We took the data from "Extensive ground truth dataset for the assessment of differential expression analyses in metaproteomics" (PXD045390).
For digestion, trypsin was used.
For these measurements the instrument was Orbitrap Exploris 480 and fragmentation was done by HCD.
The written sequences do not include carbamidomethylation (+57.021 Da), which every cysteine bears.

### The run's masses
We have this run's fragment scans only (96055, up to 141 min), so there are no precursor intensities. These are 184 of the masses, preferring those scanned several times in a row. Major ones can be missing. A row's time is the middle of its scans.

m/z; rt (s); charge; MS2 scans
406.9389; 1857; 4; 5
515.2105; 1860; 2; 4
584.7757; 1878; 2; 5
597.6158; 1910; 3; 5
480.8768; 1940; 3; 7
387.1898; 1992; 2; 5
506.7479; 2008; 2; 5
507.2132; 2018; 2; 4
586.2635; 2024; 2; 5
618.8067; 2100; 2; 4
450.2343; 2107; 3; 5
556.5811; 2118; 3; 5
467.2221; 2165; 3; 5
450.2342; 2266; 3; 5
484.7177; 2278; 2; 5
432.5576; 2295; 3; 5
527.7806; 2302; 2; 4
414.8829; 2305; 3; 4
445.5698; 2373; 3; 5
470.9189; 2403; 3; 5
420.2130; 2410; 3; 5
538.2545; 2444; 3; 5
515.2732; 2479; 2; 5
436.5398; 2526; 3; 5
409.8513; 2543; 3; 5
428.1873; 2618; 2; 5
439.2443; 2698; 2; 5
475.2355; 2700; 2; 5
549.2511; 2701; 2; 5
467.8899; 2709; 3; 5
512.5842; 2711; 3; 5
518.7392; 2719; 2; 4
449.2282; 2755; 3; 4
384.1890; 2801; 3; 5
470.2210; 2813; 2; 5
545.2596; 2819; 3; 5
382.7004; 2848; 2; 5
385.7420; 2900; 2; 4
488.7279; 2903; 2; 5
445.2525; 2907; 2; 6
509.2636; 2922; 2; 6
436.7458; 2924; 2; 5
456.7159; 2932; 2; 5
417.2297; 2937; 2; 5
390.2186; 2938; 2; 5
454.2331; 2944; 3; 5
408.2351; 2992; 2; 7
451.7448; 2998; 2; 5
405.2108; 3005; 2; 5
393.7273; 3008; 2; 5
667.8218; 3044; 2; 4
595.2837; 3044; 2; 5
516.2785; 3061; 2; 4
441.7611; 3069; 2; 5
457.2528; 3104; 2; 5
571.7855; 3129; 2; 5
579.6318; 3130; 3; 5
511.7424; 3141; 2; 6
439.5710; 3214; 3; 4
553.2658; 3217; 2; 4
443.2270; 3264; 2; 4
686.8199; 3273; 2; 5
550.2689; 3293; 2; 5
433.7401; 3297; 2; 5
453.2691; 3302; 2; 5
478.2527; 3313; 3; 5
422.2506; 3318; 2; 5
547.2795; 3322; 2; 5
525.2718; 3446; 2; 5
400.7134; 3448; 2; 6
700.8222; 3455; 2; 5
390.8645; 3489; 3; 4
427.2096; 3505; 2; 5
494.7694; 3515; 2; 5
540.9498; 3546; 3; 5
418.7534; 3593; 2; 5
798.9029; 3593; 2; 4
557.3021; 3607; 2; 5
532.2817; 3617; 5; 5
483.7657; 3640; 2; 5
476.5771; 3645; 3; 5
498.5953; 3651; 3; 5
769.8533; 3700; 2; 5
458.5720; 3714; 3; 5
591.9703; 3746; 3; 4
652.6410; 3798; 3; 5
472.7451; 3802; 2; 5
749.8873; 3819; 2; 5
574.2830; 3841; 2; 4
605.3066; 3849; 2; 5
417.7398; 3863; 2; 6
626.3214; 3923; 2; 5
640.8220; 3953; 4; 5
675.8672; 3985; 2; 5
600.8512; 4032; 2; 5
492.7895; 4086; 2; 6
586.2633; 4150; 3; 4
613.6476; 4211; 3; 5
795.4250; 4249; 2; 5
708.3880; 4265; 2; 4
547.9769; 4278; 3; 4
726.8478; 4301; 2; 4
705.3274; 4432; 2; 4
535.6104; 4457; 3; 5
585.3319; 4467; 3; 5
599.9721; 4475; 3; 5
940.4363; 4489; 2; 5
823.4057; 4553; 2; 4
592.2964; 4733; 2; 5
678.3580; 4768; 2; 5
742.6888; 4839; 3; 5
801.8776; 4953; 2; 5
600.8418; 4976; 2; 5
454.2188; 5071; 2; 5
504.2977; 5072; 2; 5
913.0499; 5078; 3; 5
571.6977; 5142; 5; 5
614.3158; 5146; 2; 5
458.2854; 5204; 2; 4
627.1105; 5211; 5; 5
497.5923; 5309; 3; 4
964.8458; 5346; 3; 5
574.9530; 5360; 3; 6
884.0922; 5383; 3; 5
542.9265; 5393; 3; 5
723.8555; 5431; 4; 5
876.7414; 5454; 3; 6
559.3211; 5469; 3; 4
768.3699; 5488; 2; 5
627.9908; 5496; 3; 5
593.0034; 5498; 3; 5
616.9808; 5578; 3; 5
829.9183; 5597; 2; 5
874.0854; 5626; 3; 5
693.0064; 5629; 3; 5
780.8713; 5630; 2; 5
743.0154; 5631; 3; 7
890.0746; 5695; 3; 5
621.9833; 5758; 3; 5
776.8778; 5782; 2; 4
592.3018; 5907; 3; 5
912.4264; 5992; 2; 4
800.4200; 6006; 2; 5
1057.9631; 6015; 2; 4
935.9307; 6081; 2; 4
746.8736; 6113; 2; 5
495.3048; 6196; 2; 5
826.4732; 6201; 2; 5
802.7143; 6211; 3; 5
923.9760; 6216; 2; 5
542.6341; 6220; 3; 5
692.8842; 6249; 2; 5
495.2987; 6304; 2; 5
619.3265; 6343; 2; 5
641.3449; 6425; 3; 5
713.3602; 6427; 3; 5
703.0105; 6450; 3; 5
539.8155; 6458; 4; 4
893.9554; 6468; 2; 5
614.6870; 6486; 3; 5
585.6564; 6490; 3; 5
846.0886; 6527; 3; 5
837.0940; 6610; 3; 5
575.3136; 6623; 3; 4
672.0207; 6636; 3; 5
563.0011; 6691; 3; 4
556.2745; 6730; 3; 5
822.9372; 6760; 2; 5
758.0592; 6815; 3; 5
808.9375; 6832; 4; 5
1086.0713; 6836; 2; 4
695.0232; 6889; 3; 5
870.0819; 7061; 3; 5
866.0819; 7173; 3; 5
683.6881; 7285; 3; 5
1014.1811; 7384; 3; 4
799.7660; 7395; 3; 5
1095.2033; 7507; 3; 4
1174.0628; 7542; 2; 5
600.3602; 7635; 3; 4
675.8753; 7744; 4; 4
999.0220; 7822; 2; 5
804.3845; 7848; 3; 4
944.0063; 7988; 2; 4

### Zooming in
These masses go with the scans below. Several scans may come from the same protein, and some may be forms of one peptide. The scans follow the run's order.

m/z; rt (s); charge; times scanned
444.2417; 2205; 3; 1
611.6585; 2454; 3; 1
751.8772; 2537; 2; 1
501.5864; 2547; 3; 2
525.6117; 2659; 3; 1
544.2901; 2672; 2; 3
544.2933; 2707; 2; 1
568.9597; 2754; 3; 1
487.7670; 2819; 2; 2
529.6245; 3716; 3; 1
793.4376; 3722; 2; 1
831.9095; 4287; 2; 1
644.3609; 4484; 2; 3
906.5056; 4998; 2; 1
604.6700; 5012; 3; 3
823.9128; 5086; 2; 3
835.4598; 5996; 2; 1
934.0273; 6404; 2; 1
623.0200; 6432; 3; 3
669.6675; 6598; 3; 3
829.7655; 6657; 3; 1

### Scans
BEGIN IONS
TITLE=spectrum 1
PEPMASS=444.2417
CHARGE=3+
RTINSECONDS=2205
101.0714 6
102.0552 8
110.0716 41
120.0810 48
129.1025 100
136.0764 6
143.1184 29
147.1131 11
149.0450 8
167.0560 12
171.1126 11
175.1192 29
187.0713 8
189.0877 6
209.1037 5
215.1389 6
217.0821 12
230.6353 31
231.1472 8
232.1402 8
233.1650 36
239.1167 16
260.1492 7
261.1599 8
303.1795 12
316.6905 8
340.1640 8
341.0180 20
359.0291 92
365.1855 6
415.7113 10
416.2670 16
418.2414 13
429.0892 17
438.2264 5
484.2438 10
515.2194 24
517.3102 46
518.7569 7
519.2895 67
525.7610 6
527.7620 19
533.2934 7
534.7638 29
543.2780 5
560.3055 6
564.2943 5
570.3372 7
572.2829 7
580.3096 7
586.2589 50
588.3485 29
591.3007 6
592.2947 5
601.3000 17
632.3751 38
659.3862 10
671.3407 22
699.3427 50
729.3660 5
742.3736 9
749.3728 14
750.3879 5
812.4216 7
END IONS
Candidate sequences:
* RGEGDALITKDR - 99%
Source protein: Conserved hypothetical exported protein (RL3581, Q1MDA7, Rhizobium johnstonii)
Fragment ions: y1 +R at 175.1192 | y3 +KD at 418.2414 | y4 +T at 519.2895 | y4++ at 260.1492 | y5 +I at 632.3751 | y5++ at 316.6905 | b5 at 515.2194 | b6 +A at 586.2589 | b7 +L at 699.3427 | b8 +I at 812.4216 | immonium E at 102.0552

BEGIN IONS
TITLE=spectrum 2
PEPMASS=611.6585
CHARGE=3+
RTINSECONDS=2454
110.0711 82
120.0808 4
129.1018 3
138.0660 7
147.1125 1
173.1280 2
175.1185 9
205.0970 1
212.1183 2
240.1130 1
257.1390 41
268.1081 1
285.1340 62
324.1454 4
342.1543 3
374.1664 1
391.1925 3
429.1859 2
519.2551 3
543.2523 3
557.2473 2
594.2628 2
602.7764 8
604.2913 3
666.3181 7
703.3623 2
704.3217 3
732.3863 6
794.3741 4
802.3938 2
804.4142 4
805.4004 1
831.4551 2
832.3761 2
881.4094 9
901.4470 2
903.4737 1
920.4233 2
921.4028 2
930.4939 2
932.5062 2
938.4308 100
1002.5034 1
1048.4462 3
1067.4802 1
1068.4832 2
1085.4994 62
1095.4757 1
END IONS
Candidate sequences:
* KKAETEATAVTVGAEAEK - 90%
Source protein: Conserved hypothetical exported protein (RL3581, Q1MDA7, Rhizobium johnstonii)
Fragment ions: y1 +K at 147.1125 | y6 at 604.2913 | y7 +V at 703.3623 | y8 +T at 804.4142 | y9 +V at 903.4737 | b2++ +KK at 129.1018 | b9 at 930.4939
Probable second peptide in the scan: HFGSQFQSER, 2+, precursor 611.78. Ions: y1 at 175.1185 | b2 at 285.1340 | b3 at 342.1543 | y3 at 391.1925 | b4 at 429.1859 | y4 at 519.2551 | b5 at 557.2473 | y5 at 666.3181 | y6 at 794.3741 | b7 at 832.3761 | y7 at 881.4094 | y8 at 938.4308 | b9 at 1048.4462 | y9 at 1085.4994

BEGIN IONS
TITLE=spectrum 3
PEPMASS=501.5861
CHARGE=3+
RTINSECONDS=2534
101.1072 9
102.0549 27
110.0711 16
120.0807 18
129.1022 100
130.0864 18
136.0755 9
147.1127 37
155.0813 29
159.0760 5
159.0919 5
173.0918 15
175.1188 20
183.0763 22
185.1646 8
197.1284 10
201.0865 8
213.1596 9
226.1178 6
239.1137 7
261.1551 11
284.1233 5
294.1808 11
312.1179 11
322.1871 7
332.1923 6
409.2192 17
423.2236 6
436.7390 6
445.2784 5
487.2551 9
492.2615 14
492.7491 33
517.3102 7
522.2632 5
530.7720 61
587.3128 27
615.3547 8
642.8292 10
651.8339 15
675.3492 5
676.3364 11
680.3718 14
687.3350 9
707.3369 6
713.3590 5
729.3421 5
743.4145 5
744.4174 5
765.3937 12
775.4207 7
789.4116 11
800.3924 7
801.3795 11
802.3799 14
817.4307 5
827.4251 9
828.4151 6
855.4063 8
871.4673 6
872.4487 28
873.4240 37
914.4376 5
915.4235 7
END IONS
Candidate sequences:
* EAELSQERDIANK - 99%
Source protein: Conserved hypothetical exported protein (RL3581, Q1MDA7, Rhizobium johnstonii)
Fragment ions: y1 +K at 147.1127 | y2 +N at 261.1551 | y3 +A at 332.1923 | y4 +I at 445.2784 | y7++ +ERD at 423.2236 | y8++ +Q at 487.2551 | y9++ +S at 530.7720 | y10++ +L at 587.3128 | y11++ +E at 651.8339 | b2 +EA at 201.0865 | y1-H2O at 129.1022 | y1-NH3 at 130.0864 | y7-NH3 at 828.4151 | y9-NH3++ at 522.2632 | y11-H2O++ at 642.8292 | b2-H2O at 183.0763 | b3-H2O at 312.1179 | a1 at 102.0549 | a2 at 173.0918 | immonium K at 101.1072

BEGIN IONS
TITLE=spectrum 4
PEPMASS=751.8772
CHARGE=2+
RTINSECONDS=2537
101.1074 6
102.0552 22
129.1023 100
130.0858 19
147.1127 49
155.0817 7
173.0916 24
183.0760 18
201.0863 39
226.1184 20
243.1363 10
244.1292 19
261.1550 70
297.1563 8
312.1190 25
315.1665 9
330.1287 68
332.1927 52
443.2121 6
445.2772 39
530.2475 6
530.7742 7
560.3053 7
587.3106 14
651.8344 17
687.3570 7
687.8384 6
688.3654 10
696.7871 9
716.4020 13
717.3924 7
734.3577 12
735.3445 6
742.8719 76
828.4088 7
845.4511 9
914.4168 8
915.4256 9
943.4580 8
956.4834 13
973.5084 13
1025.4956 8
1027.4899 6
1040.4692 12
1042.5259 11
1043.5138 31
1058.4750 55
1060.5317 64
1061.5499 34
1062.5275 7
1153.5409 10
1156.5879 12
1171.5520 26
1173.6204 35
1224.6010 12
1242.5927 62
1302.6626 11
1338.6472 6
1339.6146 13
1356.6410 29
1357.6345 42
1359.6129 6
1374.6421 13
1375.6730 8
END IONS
The same neutral mass as scan 3, at another charge and at about the same time. Shared peaks include scan 3's b2, y1, y2, y3, y4, y9++, y10++ and y11++.
Candidate sequences:
* EAELSQERDIANK - 99%
Source protein: Conserved hypothetical exported protein (RL3581, Q1MDA7, Rhizobium johnstonii)
Fragment ions: y1 +K at 147.1127 | y2 +N at 261.1550 | y3 +A at 332.1927 | y4 +I at 445.2772 | y5 +D at 560.3053 | y6 +R at 716.4020 | y7 +E at 845.4511 | y8 +Q at 973.5084 | y9 +S at 1060.5317 | y9++ at 530.7742 | y10 +L at 1173.6204 | y10++ at 587.3106 | y11 +E at 1302.6626 | y11++ at 651.8344 | y12++ +A at 687.3570 | b2 +EA at 201.0863 | b3 +E at 330.1287 | b4 +L at 443.2121 | b5 +S at 530.2475 | b8 +QER at 943.4580 | b9 +D at 1058.4750 | b10 +I at 1171.5520 | b11 +A at 1242.5927 | b12 +N at 1356.6410 | y1-H2O at 129.1023 | y1-NH3 at 130.0858 | y2-NH3 at 244.1292 | y3-NH3 at 315.1665 | y7-NH3 at 828.4088 | y8-NH3 at 956.4834 | y9-H2O at 1042.5259 | y9-NH3 at 1043.5138 | y10-NH3 at 1156.5879 | b2-H2O at 183.0760 | b3-H2O at 312.1190 | b9-H2O at 1040.4692 | b10-H2O at 1153.5409 | b11-H2O at 1224.6010 | b12-H2O at 1338.6472 | b12-NH3 at 1339.6146 | a1 at 102.0552 | a2 at 173.0916 | prec-H2O++ at 742.8719 | immonium K at 101.1074 | b12 isotope at 1357.6345

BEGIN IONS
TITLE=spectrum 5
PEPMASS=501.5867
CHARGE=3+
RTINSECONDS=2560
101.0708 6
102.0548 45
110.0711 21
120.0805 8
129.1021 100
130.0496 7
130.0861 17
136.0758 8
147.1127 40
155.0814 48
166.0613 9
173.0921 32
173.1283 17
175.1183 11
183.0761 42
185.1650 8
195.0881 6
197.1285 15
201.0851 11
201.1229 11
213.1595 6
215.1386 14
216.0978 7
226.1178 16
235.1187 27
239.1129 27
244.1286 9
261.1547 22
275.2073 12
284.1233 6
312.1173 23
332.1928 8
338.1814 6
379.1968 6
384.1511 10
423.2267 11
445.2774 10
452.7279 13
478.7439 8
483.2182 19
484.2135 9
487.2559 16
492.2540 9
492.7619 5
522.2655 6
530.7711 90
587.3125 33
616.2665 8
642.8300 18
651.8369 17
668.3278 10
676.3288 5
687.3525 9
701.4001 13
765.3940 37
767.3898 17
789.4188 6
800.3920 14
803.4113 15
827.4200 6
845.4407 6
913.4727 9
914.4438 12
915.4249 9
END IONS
Same neutral mass as scan 4, at another charge and at about the same time. The peaks in common include scan 4's y2, y3, y4, y7, y9++, y10++, y11++ and y12++.
Candidate sequences:
* EAELSQERDIANK - 99%
Source protein: Conserved hypothetical exported protein (RL3581, Q1MDA7, Rhizobium johnstonii)
Fragment ions: y1 +K at 147.1127 | y2 +N at 261.1547 | y3 +A at 332.1928 | y4 +I at 445.2774 | y7 +ERD at 845.4407 | y7++ at 423.2267 | y8++ +Q at 487.2559 | y9++ +S at 530.7711 | y10++ +L at 587.3125 | y11++ +E at 651.8369 | y12++ +A at 687.3525 | b2 +EA at 201.0851 | y1-H2O at 129.1021 | y1-NH3 at 130.0861 | y2-NH3 at 244.1286 | y8-NH3++ at 478.7439 | y11-H2O++ at 642.8300 | b2-H2O at 183.0761 | b3-H2O at 312.1173 | a1 at 102.0548 | a2 at 173.0921 | int. LS-CO at 173.1283 | int. LS at 201.1229 | int. SQ at 216.0978 | immonium Q at 101.0708

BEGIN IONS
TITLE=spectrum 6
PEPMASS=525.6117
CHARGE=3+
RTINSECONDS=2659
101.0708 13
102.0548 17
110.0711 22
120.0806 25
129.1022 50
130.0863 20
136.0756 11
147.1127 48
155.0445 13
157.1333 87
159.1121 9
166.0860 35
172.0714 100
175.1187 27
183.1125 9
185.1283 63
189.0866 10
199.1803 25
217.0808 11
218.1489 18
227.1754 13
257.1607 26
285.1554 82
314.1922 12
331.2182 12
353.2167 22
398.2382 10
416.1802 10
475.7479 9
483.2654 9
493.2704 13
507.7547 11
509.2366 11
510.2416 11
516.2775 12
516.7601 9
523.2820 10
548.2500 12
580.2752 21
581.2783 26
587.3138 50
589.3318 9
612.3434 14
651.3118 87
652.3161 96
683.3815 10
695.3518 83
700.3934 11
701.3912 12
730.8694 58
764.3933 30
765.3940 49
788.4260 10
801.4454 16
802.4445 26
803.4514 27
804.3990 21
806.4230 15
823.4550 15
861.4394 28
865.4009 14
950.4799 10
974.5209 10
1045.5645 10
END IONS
Candidate sequences:
* IASEQAIAEREASAK as its M+1 isotope - 99%
Source protein: Conserved hypothetical exported protein (RL3581, Q1MDA7, Rhizobium johnstonii)
Fragment ions: y1 +K at 147.1127 | y2 +A at 218.1489 | y8 at 861.4394 | y9 +I at 974.5209 | y10 +A at 1045.5645 | y10++ at 523.2820 | y11++ +Q at 587.3138 | y13++ +SE at 695.3518 | y14++ +A at 730.8694 | b2 +IA at 185.1283 | y1-H2O at 129.1022 | y1-NH3 at 130.0863 | a2 at 157.1333 | int. ASEQ at 416.1802 | immonium Q at 101.0708 | immonium E at 102.0548

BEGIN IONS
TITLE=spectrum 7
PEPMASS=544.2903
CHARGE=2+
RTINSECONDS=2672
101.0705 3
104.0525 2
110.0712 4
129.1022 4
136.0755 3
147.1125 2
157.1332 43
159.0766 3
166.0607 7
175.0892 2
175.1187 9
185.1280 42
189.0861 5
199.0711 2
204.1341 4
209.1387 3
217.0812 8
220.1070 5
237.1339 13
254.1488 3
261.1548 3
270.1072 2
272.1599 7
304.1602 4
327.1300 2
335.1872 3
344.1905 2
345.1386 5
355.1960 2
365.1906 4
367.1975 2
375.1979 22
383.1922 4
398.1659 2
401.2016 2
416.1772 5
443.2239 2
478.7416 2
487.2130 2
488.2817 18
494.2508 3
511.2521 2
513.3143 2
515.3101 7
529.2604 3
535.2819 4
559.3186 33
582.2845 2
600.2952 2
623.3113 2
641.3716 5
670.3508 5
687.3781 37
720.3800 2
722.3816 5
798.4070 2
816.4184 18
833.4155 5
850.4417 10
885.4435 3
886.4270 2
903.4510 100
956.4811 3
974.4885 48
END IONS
Candidate sequences:
* IASEQAIAER - 99%
Source protein: Conserved hypothetical exported protein (RL3581, Q1MDA7, Rhizobium johnstonii)
Fragment ions: y1 +R at 175.1187 | y2 +E at 304.1602 | y3 +A at 375.1979 | y4 +I at 488.2817 | y5 +A at 559.3186 | y6 +Q at 687.3781 | y6++ at 344.1905 | y7 +E at 816.4184 | y8 +S at 903.4510 | y9 +A at 974.4885 | b2 +IA at 185.1280 | b3 +S at 272.1599 | b4 +E at 401.2016 | b5 +Q at 529.2604 | b6 +A at 600.2952 | y6-NH3 at 670.3508 | y6-H2O++ at 335.1872 | y7-H2O at 798.4070 | y8-H2O at 885.4435 | y8-NH3 at 886.4270 | y8-H2O++ at 443.2239 | y9-H2O at 956.4811 | y9-H2O++ at 478.7416 | b3-H2O at 254.1488 | b4-H2O at 383.1922 | b5-H2O at 511.2521 | b6-H2O at 582.2845 | a2 at 157.1332 | prec-H2O++ at 535.2819 | int. AS at 159.0766 | int. SE-CO at 189.0861 | int. SE-H2O at 199.0711 | int. SE at 217.0812 | int. SEQ-H2O at 327.1300 | int. SEQ at 345.1386 | int. ASEQ at 416.1772 | immonium Q at 101.0705

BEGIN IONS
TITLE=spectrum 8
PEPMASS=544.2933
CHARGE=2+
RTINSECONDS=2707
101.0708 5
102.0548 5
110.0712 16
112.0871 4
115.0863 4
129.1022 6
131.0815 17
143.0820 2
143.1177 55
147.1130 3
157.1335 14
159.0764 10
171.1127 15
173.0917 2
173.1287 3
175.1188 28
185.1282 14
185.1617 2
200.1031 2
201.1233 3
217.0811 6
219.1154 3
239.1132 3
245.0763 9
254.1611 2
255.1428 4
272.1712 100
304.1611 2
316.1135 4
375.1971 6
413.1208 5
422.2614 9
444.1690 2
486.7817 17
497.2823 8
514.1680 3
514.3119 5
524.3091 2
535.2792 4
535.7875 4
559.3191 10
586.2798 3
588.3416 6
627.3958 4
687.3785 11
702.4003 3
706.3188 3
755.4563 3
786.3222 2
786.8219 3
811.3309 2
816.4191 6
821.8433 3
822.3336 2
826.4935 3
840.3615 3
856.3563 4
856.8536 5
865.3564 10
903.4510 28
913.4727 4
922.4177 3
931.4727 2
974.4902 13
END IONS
The same precursor as scan 7. Recurring here: scan 7's y1, y2, y3, y5, y6, y7, y8 and y9.
Candidate sequences:
* IASEQAIAER - 99%
Source protein: Conserved hypothetical exported protein (RL3581, Q1MDA7, Rhizobium johnstonii)
Fragment ions: y1 +R at 175.1188 | y2 +E at 304.1611 | y3 +A at 375.1971 | y5 +AI at 559.3191 | y6 +Q at 687.3785 | y7 +E at 816.4191 | y8 +S at 903.4510 | y9 +A at 974.4902 | b2 +IA at 185.1282 | a2 at 157.1335 | prec-H2O++ at 535.2792 | immonium Q at 101.0708 | immonium E at 102.0548 | immonium R-NH3 at 112.0871

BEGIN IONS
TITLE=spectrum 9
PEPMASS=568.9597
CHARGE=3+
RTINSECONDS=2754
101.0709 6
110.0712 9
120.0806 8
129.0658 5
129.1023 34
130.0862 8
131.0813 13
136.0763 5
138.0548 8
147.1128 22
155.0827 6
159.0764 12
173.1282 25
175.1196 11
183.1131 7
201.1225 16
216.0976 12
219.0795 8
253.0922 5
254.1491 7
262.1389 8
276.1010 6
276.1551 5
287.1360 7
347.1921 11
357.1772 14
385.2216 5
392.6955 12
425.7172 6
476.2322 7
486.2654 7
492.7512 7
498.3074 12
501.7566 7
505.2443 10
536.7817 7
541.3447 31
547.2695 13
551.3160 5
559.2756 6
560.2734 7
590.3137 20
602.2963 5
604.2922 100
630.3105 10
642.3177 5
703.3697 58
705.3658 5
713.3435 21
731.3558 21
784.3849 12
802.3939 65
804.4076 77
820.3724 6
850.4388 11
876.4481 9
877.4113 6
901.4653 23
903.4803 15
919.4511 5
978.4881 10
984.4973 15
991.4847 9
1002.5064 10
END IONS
Compared with scan 2, the neutral mass is about 128.10 Da lighter. The peaks in common include that scan's y1, y6, y7, y8 and y9. Moved by the same mass: that scan's b9 to 802.3939 (b8 here).
Candidate sequences:
* KAETEATAVTVGAEAEK - 99%
Source protein: Conserved hypothetical exported protein (RL3581, Q1MDA7, Rhizobium johnstonii)
Fragment ions: y1 +K at 147.1128 | y2 +E at 276.1551 | y3 +A at 347.1921 | y4 +E at 476.2322 | y5 +A at 547.2695 | y6 +G at 604.2922 | y7 +V at 703.3697 | y8 +T at 804.4076 | y9 +V at 903.4803 | b5 at 559.2756 | b6 +A at 630.3105 | b7 +T at 731.3558 | b8 +A at 802.3939 | b9 +V at 901.4653 | b10 +T at 1002.5064 | b10++ at 501.7566 | y1-H2O at 129.1023 | y1-NH3 at 130.0862 | b2-NH3 at 183.1131 | b7-H2O at 713.3435 | b7-H2O++ at 357.1772 | b8-H2O at 784.3849 | b8-H2O++ at 392.6955 | b10-H2O at 984.4973 | b10-H2O++ at 492.7512 | int. GA-CO at 101.0709 | int. GA at 129.0658 | int. VT-CO at 173.1282 | int. VT at 201.1225

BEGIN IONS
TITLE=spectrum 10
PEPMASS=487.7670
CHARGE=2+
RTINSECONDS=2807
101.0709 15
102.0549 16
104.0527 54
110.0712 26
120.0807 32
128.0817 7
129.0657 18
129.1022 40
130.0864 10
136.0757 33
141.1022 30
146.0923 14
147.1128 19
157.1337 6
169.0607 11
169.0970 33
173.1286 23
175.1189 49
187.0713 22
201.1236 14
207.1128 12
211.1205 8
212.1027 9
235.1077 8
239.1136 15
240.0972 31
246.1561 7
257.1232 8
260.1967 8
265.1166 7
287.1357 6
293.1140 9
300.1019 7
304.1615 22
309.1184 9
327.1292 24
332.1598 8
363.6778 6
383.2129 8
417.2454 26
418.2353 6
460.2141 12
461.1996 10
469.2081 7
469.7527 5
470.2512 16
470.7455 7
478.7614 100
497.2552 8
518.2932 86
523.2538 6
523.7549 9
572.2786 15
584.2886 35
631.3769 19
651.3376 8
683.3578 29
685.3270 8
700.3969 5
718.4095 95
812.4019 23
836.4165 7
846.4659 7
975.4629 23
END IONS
Candidate sequences:
* QQSLTIER - 99%
Source protein: Conserved hypothetical exported protein (RL3581, Q1MDA7, Rhizobium johnstonii)
Fragment ions: y1 +R at 175.1189 | y2 +E at 304.1615 | y3 +I at 417.2454 | y4 +T at 518.2932 | y5 +L at 631.3769 | y6 +S at 718.4095 | y7 +Q at 846.4659 | b2 +QQ at 257.1232 | y2-NH3 at 287.1357 | y6-H2O at 700.3969 | b2-H2O at 239.1136 | b2-NH3 at 240.0972 | b3-NH3 at 327.1292 | a1 at 101.0709 | prec-H2O++ at 478.7614 | int. SL-CO at 173.1286 | int. SL at 201.1236 | immonium E at 102.0549

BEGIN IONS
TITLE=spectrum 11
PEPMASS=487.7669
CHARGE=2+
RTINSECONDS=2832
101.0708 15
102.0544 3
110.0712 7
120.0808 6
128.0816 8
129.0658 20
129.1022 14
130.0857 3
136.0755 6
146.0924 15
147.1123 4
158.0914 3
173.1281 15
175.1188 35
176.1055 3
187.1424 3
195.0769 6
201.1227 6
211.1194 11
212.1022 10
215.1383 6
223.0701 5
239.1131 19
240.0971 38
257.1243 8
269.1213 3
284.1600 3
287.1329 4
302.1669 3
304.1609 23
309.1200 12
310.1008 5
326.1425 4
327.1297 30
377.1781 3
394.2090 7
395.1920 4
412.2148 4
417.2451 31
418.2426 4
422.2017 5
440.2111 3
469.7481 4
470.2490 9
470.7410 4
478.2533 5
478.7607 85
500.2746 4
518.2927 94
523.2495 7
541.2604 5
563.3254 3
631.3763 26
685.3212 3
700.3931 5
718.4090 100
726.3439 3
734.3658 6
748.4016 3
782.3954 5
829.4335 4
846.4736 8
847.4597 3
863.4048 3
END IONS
Same precursor as scan 10 and at about the same time. Shared peaks include that scan's b2, y1, y2, y3, y4, y5, y6 and y7.
Candidate sequences:
* QQSLTIER - 99%
Source protein: Conserved hypothetical exported protein (RL3581, Q1MDA7, Rhizobium johnstonii)
Fragment ions: y1 +R at 175.1188 | y2 +E at 304.1609 | y3 +I at 417.2451 | y4 +T at 518.2927 | y5 +L at 631.3763 | y6 +S at 718.4090 | y7 +Q at 846.4736 | b2 +QQ at 257.1243 | y1-NH3 at 158.0914 | y2-NH3 at 287.1329 | y6-H2O at 700.3931 | y7-NH3 at 829.4335 | b2-H2O at 239.1131 | b2-NH3 at 240.0971 | b3-H2O at 326.1425 | b3-NH3 at 327.1297 | b4-NH3 at 440.2111 | b5-NH3 at 541.2604 | a1 at 101.0708 | prec-H2O++ at 478.7607 | int. SL-CO at 173.1281 | int. LT-CO at 187.1424 | int. SL at 201.1227 | int. LT at 215.1383 | immonium E at 102.0544

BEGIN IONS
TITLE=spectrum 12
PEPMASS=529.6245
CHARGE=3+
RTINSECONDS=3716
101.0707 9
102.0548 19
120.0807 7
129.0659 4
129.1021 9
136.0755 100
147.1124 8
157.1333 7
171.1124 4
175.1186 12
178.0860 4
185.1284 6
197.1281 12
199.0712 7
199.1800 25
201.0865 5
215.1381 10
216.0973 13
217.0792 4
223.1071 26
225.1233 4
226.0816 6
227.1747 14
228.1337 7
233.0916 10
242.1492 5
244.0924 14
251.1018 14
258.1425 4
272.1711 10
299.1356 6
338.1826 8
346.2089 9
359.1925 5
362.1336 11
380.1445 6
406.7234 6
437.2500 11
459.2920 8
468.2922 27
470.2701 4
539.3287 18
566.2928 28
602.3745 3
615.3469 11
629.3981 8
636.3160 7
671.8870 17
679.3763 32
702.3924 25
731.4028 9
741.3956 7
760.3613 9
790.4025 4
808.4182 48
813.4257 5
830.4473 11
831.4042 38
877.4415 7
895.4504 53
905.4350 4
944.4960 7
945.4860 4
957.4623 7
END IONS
Candidate sequences:
* NEIVRDTEVAIAQK as its M+1 isotope - 85%
Source protein: Conserved hypothetical exported protein (RL3581, Q1MDA7, Rhizobium johnstonii)
Fragment ions: y1 +K at 147.1124 | y3 +AQ at 346.2089 | y4 +I at 459.2920 | y6 +VA at 629.3981 | y11++ at 615.3469 | y12++ +I at 671.8870 | b2 +NE at 244.0924 | b8 at 957.4623 | y1-H2O at 129.1021 | y2-NH3 at 258.1425 | b2-H2O at 226.0816 | a2 at 216.0973 | immonium Q at 101.0707 | immonium E at 102.0548

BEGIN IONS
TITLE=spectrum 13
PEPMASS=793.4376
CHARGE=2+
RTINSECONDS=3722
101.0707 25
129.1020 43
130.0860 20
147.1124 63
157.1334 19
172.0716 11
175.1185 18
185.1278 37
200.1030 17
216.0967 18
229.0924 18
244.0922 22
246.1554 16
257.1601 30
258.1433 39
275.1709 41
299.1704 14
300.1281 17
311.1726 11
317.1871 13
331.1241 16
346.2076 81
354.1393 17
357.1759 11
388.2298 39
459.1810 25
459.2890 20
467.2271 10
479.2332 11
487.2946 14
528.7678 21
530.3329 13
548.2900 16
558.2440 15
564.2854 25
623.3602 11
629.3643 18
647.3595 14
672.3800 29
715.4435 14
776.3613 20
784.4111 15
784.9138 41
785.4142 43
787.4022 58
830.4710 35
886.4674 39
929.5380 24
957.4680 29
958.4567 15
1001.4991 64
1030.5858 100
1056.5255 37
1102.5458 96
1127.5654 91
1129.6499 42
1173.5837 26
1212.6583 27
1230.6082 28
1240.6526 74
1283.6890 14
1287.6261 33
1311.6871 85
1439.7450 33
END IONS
Candidate sequences:
* NEIVRDTEVAIAQK - 90%
Source protein: Conserved hypothetical exported protein (RL3581, Q1MDA7, Rhizobium johnstonii)
Fragment ions: y1 +K at 147.1124 | y2 +Q at 275.1709 | y3 +A at 346.2076 | y4 +I at 459.2890 | y5 +A at 530.3329 | b2 +NE at 244.0922 | b3 +I at 357.1759 | b8 at 957.4680 | b8++ at 479.2332 | b9 +V at 1056.5255 | b9++ at 528.7678 | b10 +A at 1127.5654 | b10++ at 564.2854 | b11 +I at 1240.6526 | b12 +A at 1311.6871 | b13 +Q at 1439.7450 | y1-H2O at 129.1020 | y1-NH3 at 130.0860 | y2-H2O at 257.1601 | y2-NH3 at 258.1433 | y11-NH3 at 1212.6583 | a2 at 216.0967 | a12 at 1283.6890 | prec-NH3++ at 784.9138 | int. AQ at 200.1030 | immonium Q at 101.0707 | prec-NH3++ isotope at 785.4142
Probable second peptide in the scan: LANGGATDVDNAVAAAR, 2+, precursor 793.40. Ions: y1 at 175.1185 | b2 at 185.1278 | y2 at 246.1554 | b3 at 299.1704 | y4 at 388.2298 | y5 at 487.2946 | y7 at 672.3800 | y8 at 787.4022 | y9 at 886.4674 | y10 at 1001.4991 | y11 at 1102.5458 | y12 at 1173.5837 | y13 at 1230.6082 | y14 at 1287.6261

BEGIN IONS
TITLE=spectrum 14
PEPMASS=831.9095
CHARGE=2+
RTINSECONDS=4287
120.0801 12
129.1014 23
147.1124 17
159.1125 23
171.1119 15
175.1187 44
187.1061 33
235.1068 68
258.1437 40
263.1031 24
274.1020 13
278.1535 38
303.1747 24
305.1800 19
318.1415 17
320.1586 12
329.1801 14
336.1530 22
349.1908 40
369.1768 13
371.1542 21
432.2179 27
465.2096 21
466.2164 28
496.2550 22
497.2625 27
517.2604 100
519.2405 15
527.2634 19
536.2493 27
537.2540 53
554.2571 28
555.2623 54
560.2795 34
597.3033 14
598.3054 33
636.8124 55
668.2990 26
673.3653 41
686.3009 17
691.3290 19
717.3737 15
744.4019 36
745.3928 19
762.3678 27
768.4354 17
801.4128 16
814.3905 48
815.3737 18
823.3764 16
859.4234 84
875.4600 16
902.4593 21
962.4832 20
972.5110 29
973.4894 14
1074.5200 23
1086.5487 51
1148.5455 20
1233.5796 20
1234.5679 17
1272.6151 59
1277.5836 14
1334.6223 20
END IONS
Candidate sequences:
* SVAATM[Oxidation]NLDALQEQR - 99%
Source protein: Conserved hypothetical exported protein (RL3581, Q1MDA7, Rhizobium johnstonii)
Fragment ions: y1 +R at 175.1187 | y2 +Q at 303.1747 | y3 +E at 432.2179 | y4 +Q at 560.2795 | y5 +L at 673.3653 | y6 +A at 744.4019 | y7 +D at 859.4234 | y8 +L at 972.5110 | y9 +N at 1086.5487 | y10 +M[Oxidation] at 1233.5796 | y11 +T at 1334.6223 | b2 +SV at 187.1061 | b3 +A at 258.1437 | b4 +A at 329.1801 | a2 at 159.1125

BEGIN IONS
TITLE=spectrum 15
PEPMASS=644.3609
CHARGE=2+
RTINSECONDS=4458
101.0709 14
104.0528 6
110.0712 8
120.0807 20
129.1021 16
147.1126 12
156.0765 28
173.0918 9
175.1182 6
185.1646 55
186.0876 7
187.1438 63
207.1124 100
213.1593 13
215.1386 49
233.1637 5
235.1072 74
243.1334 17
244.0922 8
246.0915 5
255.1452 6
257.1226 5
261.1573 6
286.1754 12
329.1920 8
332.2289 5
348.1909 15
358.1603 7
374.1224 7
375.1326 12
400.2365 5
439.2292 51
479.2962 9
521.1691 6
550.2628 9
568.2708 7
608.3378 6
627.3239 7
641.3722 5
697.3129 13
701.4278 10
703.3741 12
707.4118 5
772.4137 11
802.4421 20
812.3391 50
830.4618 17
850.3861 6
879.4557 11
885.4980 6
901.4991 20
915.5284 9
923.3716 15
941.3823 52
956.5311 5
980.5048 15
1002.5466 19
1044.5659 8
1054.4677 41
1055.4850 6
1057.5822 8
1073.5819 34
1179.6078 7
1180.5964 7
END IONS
Candidate sequences:
* TLATAEADAAIIK - 99%
Source protein: Conserved hypothetical exported protein (RL3581, Q1MDA7, Rhizobium johnstonii)
Fragment ions: y1 +K at 147.1126 | y8 at 830.4618 | y9 +A at 901.4991 | y10 +T at 1002.5466 | y11 +A at 1073.5819 | b2 +TL at 215.1386 | b3 +A at 286.1754 | y1-H2O at 129.1021 | a2 at 187.1438
Probable second peptide in the scan: SFLEDEEPSVH, 2+, precursor 644.79. Ions: y1 at 156.0765 | b2 at 235.1072 | y2 at 255.1452 | b3 at 348.1909 | y4 at 439.2292 | y5 at 568.2708 | y6 at 697.3129 | y7 at 812.3391 | y8 at 941.3823 | y9 at 1054.4677

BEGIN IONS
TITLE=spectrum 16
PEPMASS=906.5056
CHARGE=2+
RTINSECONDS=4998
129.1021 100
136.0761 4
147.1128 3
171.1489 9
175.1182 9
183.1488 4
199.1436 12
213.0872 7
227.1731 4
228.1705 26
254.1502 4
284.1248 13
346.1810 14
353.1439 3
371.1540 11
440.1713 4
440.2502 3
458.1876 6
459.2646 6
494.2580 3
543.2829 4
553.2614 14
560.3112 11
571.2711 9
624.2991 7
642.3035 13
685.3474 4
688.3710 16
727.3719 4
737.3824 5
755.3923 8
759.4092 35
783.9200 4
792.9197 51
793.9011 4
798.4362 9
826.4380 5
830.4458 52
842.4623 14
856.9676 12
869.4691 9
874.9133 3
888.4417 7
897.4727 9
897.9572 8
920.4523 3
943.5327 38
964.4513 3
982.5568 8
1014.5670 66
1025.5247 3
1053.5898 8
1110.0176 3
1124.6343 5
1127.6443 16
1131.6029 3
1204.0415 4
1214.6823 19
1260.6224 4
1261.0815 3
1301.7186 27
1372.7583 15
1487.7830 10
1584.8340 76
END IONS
Candidate sequences:
* VKPDASSIALAAQTLGNR - 99%
Source protein: Conserved hypothetical exported protein (RL3581, Q1MDA7, Rhizobium johnstonii)
Fragment ions: y1 +R at 175.1182 | y3 +GN at 346.1810 | y4 +L at 459.2646 | y5 +T at 560.3112 | y6 +Q at 688.3710 | y7 +A at 759.4092 | y8 +A at 830.4458 | y9 +L at 943.5327 | y10 +A at 1014.5670 | y11 +I at 1127.6443 | y12 +S at 1214.6823 | y13 +S at 1301.7186 | y14 +A at 1372.7583 | y15 +D at 1487.7830 | y16 +P at 1584.8340 | y16++ at 792.9197 | y17++ +K at 856.9676 | b2 +VK at 228.1705 | b4 +PD at 440.2502 | b7 +ASS at 685.3474 | b8 +I at 798.4362 | b9 +A at 869.4691 | b10 +L at 982.5568 | b11 +A at 1053.5898 | b12 +A at 1124.6343 | y5-NH3 at 543.2829 | y16-H2O++ at 783.9200 | b5-NH3 at 494.2580 | int. PD at 213.0872 | int. PDA at 284.1248 | int. PDAS at 371.1540 | int. PDASS at 458.1876 | int. PDASSI at 571.2711

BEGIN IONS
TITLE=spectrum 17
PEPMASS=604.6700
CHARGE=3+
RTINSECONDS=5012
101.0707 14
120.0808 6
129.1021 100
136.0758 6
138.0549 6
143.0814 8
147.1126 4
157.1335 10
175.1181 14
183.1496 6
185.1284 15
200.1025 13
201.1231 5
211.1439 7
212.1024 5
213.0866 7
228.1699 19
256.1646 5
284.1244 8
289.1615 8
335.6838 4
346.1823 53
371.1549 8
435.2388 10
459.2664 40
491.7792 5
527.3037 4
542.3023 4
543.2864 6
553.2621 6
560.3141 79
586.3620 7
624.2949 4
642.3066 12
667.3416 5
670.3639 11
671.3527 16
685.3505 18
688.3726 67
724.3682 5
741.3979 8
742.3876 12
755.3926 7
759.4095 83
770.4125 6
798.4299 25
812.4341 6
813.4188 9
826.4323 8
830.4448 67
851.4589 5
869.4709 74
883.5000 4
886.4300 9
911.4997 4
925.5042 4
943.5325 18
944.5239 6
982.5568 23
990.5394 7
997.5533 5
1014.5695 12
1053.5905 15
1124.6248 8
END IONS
The same neutral mass as scan 16, at another charge and at about the same time. The peaks in common include that scan's y3, y4, y5, y6, y7, y8, y9 and y10.
Candidate sequences:
* VKPDASSIALAAQTLGNR - 95%
Source protein: Conserved hypothetical exported protein (RL3581, Q1MDA7, Rhizobium johnstonii)
Fragment ions: y1 +R at 175.1181 | y2 +N at 289.1615 | y3 +G at 346.1823 | y4 +L at 459.2664 | y5 +T at 560.3141 | y6 +Q at 688.3726 | y7 +A at 759.4095 | y8 +A at 830.4448 | y9 +L at 943.5325 | y10 +A at 1014.5695 | b2 +VK at 228.1699 | b7 at 685.3505 | b8 +I at 798.4299 | b9 +A at 869.4709 | b9++ at 435.2388 | b10 +L at 982.5568 | b10++ at 491.7792 | b11 +A at 1053.5905 | b11++ at 527.3037 | b12 +A at 1124.6248 | y5-H2O at 542.3023 | y5-NH3 at 543.2864 | y6-H2O at 670.3639 | y6-H2O++ at 335.6838 | y7-H2O at 741.3979 | y7-NH3 at 742.3876 | y8-H2O at 812.4341 | y8-NH3 at 813.4188 | b2-NH3 at 211.1439 | b7-H2O at 667.3416 | b9-H2O at 851.4589 | int. AA at 143.0814 | int. IA-CO at 157.1335 | int. IA at 185.1284 | int. AQ at 200.1025 | int. SI at 201.1231 | int. PD at 213.0866 | int. ALA at 256.1646 | int. PDA at 284.1244 | int. PDAS at 371.1549 | immonium Q at 101.0707

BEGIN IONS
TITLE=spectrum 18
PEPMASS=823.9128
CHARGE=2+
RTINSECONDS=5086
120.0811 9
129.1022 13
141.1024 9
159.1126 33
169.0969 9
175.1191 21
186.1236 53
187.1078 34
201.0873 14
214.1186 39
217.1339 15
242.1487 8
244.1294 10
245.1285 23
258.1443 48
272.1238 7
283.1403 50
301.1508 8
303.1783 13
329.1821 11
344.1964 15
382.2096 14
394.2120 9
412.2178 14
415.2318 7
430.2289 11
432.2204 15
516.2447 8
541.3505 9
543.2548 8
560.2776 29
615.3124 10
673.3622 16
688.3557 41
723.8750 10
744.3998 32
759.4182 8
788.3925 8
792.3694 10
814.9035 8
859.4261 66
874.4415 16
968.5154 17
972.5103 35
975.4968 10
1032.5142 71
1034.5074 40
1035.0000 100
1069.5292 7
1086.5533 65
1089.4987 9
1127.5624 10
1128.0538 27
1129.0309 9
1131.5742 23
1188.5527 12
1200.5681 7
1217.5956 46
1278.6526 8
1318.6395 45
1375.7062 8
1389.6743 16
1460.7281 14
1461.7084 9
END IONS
Against scan 14, this peptide measures about 15.99 Da lighter. The peaks in common include scan 14's y2, y3, y4, y5, y6, y7, y8 and y9. Shifted by that mass: scan 14's y10 to 1217.5956, y11 to 1318.6395.
Candidate sequences:
* SVAATMNLDALQEQR - 99%
Source protein: Conserved hypothetical exported protein (RL3581, Q1MDA7, Rhizobium johnstonii)
Fragment ions: y1 +R at 175.1191 | y2 +Q at 303.1783 | y3 +E at 432.2204 | y4 +Q at 560.2776 | y5 +L at 673.3622 | y6 +A at 744.3998 | y7 +D at 859.4261 | y8 +L at 972.5103 | y9 +N at 1086.5533 | y10 +M at 1217.5956 | y11 +T at 1318.6395 | y12 +A at 1389.6743 | y13 +A at 1460.7281 | b2 +SV at 187.1078 | b3 +A at 258.1443 | b4 +A at 329.1821 | b5 +T at 430.2289 | b8 +MNL at 788.3925 | y10-NH3 at 1200.5681 | b2-H2O at 169.0969 | b5-H2O at 412.2178 | b6-H2O at 543.2548 | b11-H2O at 1069.5292 | a2 at 159.1126 | prec-H2O++ at 814.9035 | int. LQ at 242.1487 | int. AAT at 244.1294

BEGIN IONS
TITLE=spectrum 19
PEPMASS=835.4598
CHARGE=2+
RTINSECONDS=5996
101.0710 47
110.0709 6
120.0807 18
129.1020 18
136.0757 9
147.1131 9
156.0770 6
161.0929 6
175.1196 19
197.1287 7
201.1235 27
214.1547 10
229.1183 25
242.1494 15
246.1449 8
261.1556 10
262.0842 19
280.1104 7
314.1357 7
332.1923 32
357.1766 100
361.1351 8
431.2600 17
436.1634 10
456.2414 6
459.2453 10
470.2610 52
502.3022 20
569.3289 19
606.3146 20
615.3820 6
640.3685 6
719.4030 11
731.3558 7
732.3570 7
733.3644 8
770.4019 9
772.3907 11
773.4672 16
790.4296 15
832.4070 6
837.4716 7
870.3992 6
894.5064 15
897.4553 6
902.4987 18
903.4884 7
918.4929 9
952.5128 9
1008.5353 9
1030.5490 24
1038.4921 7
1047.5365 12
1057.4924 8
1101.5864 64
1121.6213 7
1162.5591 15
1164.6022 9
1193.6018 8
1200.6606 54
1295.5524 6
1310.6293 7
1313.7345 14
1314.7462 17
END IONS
Candidate sequences:
* DLQIVAQESAIAVANK - 99%
Source protein: Conserved hypothetical exported protein (RL3581, Q1MDA7, Rhizobium johnstonii)
Fragment ions: y1 +K at 147.1131 | y2 +N at 261.1556 | y3 +A at 332.1923 | y4 +V at 431.2600 | y5 +A at 502.3022 | y6 +I at 615.3820 | y9 +ESA at 902.4987 | y10 +Q at 1030.5490 | y11 +A at 1101.5864 | y12 +V at 1200.6606 | y13 +I at 1313.7345 | b2 +DL at 229.1183 | b3 +Q at 357.1766 | b4 +I at 470.2610 | b5 +V at 569.3289 | b6 +A at 640.3685 | b8 +QE at 897.4553 | y1-H2O at 129.1020 | a2 at 201.1235 | int. LQ-CO at 214.1547 | int. LQ at 242.1494 | immonium Q at 101.0710 | y13 isotope at 1314.7462

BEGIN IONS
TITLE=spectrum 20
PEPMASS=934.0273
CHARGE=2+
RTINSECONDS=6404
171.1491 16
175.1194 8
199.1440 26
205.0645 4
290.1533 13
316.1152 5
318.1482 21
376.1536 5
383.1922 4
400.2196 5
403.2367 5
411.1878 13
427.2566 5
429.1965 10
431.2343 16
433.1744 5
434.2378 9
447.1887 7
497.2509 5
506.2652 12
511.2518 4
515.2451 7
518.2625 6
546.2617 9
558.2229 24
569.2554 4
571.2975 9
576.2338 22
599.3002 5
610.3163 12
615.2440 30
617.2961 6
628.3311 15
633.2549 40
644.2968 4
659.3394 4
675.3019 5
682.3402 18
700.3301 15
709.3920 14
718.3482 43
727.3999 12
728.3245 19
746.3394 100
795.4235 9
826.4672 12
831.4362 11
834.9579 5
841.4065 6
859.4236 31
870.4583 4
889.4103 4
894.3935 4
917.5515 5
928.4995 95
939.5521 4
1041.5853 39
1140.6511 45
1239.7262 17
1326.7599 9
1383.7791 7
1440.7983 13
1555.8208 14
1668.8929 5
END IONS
Candidate sequences:
* VVLDGGSVVLPIFHSTAR - 99%
Source protein: Conserved hypothetical exported protein (RL3581, Q1MDA7, Rhizobium johnstonii)
Fragment ions: y1 +R at 175.1194 | y4 +STA at 434.2378 | y5 +H at 571.2975 | y8 +PIF at 928.4995 | y9 +L at 1041.5853 | y10 +V at 1140.6511 | y11 +V at 1239.7262 | y12 +S at 1326.7599 | y13 +G at 1383.7791 | y14 +G at 1440.7983 | y15 +D at 1555.8208 | y16 +L at 1668.8929 | y16++ at 834.9579 | b2 +VV at 199.1440 | b4 +LD at 427.2566 | b7 +GGS at 628.3311 | b8 +V at 727.3999 | b9 +V at 826.4672 | b10 +L at 939.5521 | b7-H2O at 610.3163 | b8-H2O at 709.3920 | a2 at 171.1491

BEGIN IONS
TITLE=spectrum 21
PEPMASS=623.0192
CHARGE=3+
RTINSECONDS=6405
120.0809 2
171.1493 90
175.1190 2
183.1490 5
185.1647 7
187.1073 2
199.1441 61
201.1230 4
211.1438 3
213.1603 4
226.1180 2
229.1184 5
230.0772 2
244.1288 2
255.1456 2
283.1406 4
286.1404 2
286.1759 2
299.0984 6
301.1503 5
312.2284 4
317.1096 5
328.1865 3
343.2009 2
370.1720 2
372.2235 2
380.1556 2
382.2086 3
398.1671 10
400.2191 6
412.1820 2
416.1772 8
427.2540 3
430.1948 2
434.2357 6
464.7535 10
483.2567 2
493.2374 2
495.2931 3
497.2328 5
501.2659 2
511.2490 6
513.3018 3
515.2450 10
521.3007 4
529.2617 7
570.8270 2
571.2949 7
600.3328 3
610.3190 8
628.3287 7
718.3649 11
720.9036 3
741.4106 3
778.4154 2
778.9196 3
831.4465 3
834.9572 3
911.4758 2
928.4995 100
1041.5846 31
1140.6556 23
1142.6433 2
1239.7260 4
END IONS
Same neutral mass as scan 20, at another charge and at about the same time. Recurring here: scan 20's y1, y4, y5, y8, y9, y10, y11 and y16++.
Candidate sequences:
* VVLDGGSVVLPIFHSTAR - 99%
Source protein: Conserved hypothetical exported protein (RL3581, Q1MDA7, Rhizobium johnstonii)
Fragment ions: y1 +R at 175.1190 | y4 +STA at 434.2357 | y5 +H at 571.2949 | y6 +F at 718.3649 | y7 +I at 831.4465 | y8 +P at 928.4995 | y8++ at 464.7535 | y9 +L at 1041.5846 | y9++ at 521.3007 | y10 +V at 1140.6556 | y10++ at 570.8270 | y11 +V at 1239.7260 | y14++ +GGS at 720.9036 | y15++ +D at 778.4154 | y16++ +L at 834.9572 | b2 +VV at 199.1441 | b3 +L at 312.2284 | b4 +D at 427.2540 | b7 +GGS at 628.3287 | y8-NH3 at 911.4758 | b7-H2O at 610.3190 | a2 at 171.1493 | a7 at 600.3328 | int. LP-CO at 183.1490 | int. VL-CO at 185.1647 | int. SV at 187.1073 | int. LD-CO at 201.1230 | int. LP at 211.1438 | int. VL at 213.1603 | int. GSV-H2O at 226.1180 | int. LD at 229.1184 | int. DGG at 230.0772 | int. GSV at 244.1288 | int. LDG at 286.1404 | int. SVV at 286.1759 | int. GGSV at 301.1503 | int. DGGS at 317.1096 | int. VLD at 328.1865 | immonium F at 120.0809 | y15++ isotope at 778.9196

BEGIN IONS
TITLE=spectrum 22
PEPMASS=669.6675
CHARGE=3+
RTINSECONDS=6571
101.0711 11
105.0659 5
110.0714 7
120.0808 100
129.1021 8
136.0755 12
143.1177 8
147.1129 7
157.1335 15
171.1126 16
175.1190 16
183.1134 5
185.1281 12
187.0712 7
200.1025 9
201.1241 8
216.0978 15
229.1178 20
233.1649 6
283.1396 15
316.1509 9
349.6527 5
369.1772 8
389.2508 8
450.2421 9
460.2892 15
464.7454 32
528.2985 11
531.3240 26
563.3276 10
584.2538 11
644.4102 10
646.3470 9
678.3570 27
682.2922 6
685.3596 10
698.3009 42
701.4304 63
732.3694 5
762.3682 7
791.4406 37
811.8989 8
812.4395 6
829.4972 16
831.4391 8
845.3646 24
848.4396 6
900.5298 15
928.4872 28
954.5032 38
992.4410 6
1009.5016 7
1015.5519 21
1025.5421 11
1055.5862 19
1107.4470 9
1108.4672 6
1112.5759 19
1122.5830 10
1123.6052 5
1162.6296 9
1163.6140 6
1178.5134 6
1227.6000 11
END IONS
Candidate sequences:
* HFNANNFFDAQGLAALTR - 99%
Source protein: Conserved hypothetical exported protein (RL3581, Q1MDA7, Rhizobium johnstonii)
Fragment ions: y1 +R at 175.1190 | y3 +LT at 389.2508 | y4 +A at 460.2892 | y5 +A at 531.3240 | y6 +L at 644.4102 | y7 +G at 701.4304 | y8 +Q at 829.4972 | y9 +A at 900.5298 | y10 +D at 1015.5519 | y11 +F at 1162.6296 | b5 at 584.2538 | b6 +N at 698.3009 | b6++ at 349.6527 | b7 +F at 845.3646 | b8 +F at 992.4410 | b9 +D at 1107.4470 | b10 +A at 1178.5134 | b12++ +QG at 682.2922 | y12-H2O++ at 646.3470 | int. GL-CO at 143.1177 | int. LA-CO at 157.1335 | int. GL at 171.1126 | int. LA at 185.1281 | int. DA at 187.0712 | int. AQ at 200.1025 | immonium Q at 101.0711 | immonium H at 110.0714 | immonium F at 120.0808

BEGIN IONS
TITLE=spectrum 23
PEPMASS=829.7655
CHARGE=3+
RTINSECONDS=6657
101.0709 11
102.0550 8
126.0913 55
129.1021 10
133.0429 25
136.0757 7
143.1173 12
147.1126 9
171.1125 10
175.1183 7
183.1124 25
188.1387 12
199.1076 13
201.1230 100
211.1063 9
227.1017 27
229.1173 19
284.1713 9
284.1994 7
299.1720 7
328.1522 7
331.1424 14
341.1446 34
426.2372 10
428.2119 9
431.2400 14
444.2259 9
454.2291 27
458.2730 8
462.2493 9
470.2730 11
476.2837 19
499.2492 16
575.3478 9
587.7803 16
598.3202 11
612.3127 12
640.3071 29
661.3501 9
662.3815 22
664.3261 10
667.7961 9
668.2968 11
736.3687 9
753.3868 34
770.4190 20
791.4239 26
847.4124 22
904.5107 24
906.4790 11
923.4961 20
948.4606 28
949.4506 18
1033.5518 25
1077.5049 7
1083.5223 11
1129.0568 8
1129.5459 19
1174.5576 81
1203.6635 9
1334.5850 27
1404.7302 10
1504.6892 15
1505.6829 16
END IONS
Candidate sequences:
* AVQEAVGADLQSNGLELESVSLTR as its M+1 isotope - 95%
Source protein: Conserved hypothetical exported protein (RL3581, Q1MDA7, Rhizobium johnstonii)
Fragment ions: y1 +R at 175.1183 | y4 +SLT at 476.2837 | y5 +V at 575.3478 | y6 +S at 662.3815 | y7 +E at 791.4239 | y8 +L at 904.5107 | y9 +E at 1033.5518 | y11 +GL at 1203.6635 | y13 +SN at 1404.7302 | b2 +AV at 171.1125 | b3 +Q at 299.1720 | b4 +E at 428.2119 | b5 +A at 499.2492 | b6 +V at 598.3202 | y4-H2O at 458.2730 | a2 at 143.1173 | immonium Q at 101.0709 | immonium E at 102.0550

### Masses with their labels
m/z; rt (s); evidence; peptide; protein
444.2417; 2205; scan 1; RGEGDALITKDR; Conserved hypothetical exported protein (Q1MDA7)
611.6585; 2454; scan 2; KKAETEATAVTVGAEAEK; Conserved hypothetical exported protein (Q1MDA7)
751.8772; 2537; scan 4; EAELSQERDIANK; Conserved hypothetical exported protein (Q1MDA7)
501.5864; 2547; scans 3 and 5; EAELSQERDIANK; Conserved hypothetical exported protein (Q1MDA7)
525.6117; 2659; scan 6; IASEQAIAEREASAK as its M+1 isotope; Conserved hypothetical exported protein (Q1MDA7)
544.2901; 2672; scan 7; IASEQAIAER; Conserved hypothetical exported protein (Q1MDA7)
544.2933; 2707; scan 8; IASEQAIAER; Conserved hypothetical exported protein (Q1MDA7)
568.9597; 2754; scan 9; KAETEATAVTVGAEAEK; Conserved hypothetical exported protein (Q1MDA7)
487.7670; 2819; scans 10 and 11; QQSLTIER; Conserved hypothetical exported protein (Q1MDA7)
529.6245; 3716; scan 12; NEIVRDTEVAIAQK as its M+1 isotope; Conserved hypothetical exported protein (Q1MDA7)
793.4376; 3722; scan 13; NEIVRDTEVAIAQK; Conserved hypothetical exported protein (Q1MDA7)
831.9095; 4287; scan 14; SVAATM[Oxidation]NLDALQEQR; Conserved hypothetical exported protein (Q1MDA7)
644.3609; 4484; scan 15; TLATAEADAAIIK; Conserved hypothetical exported protein (Q1MDA7)
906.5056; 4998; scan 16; VKPDASSIALAAQTLGNR; Conserved hypothetical exported protein (Q1MDA7)
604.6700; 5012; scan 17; VKPDASSIALAAQTLGNR; Conserved hypothetical exported protein (Q1MDA7)
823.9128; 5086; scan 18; SVAATMNLDALQEQR; Conserved hypothetical exported protein (Q1MDA7)
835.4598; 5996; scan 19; DLQIVAQESAIAVANK; Conserved hypothetical exported protein (Q1MDA7)
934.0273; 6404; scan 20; VVLDGGSVVLPIFHSTAR; Conserved hypothetical exported protein (Q1MDA7)
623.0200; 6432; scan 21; VVLDGGSVVLPIFHSTAR; Conserved hypothetical exported protein (Q1MDA7)
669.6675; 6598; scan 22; HFNANNFFDAQGLAALTR; Conserved hypothetical exported protein (Q1MDA7)
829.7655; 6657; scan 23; AVQEAVGADLQSNGLELESVSLTR as its M+1 isotope; Conserved hypothetical exported protein (Q1MDA7)

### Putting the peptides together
- Scans 1, 2, 3, 4, 5, 6, 7, 8, 9, 10, 11, 12, 13, 14, 15, 16, 17, 18, 19, 20, 21, 22 and 23: 15 peptides of Conserved hypothetical exported protein (RL3581, Q1MDA7, Rhizobium johnstonii). These scans cover residues 46-63, 75-86, 99-116, 137-151, 157-180, 188-205, 215-228, 234-241, 245-257, 281-295, 319-334, 381-398 and 410-422 of its 567 residues.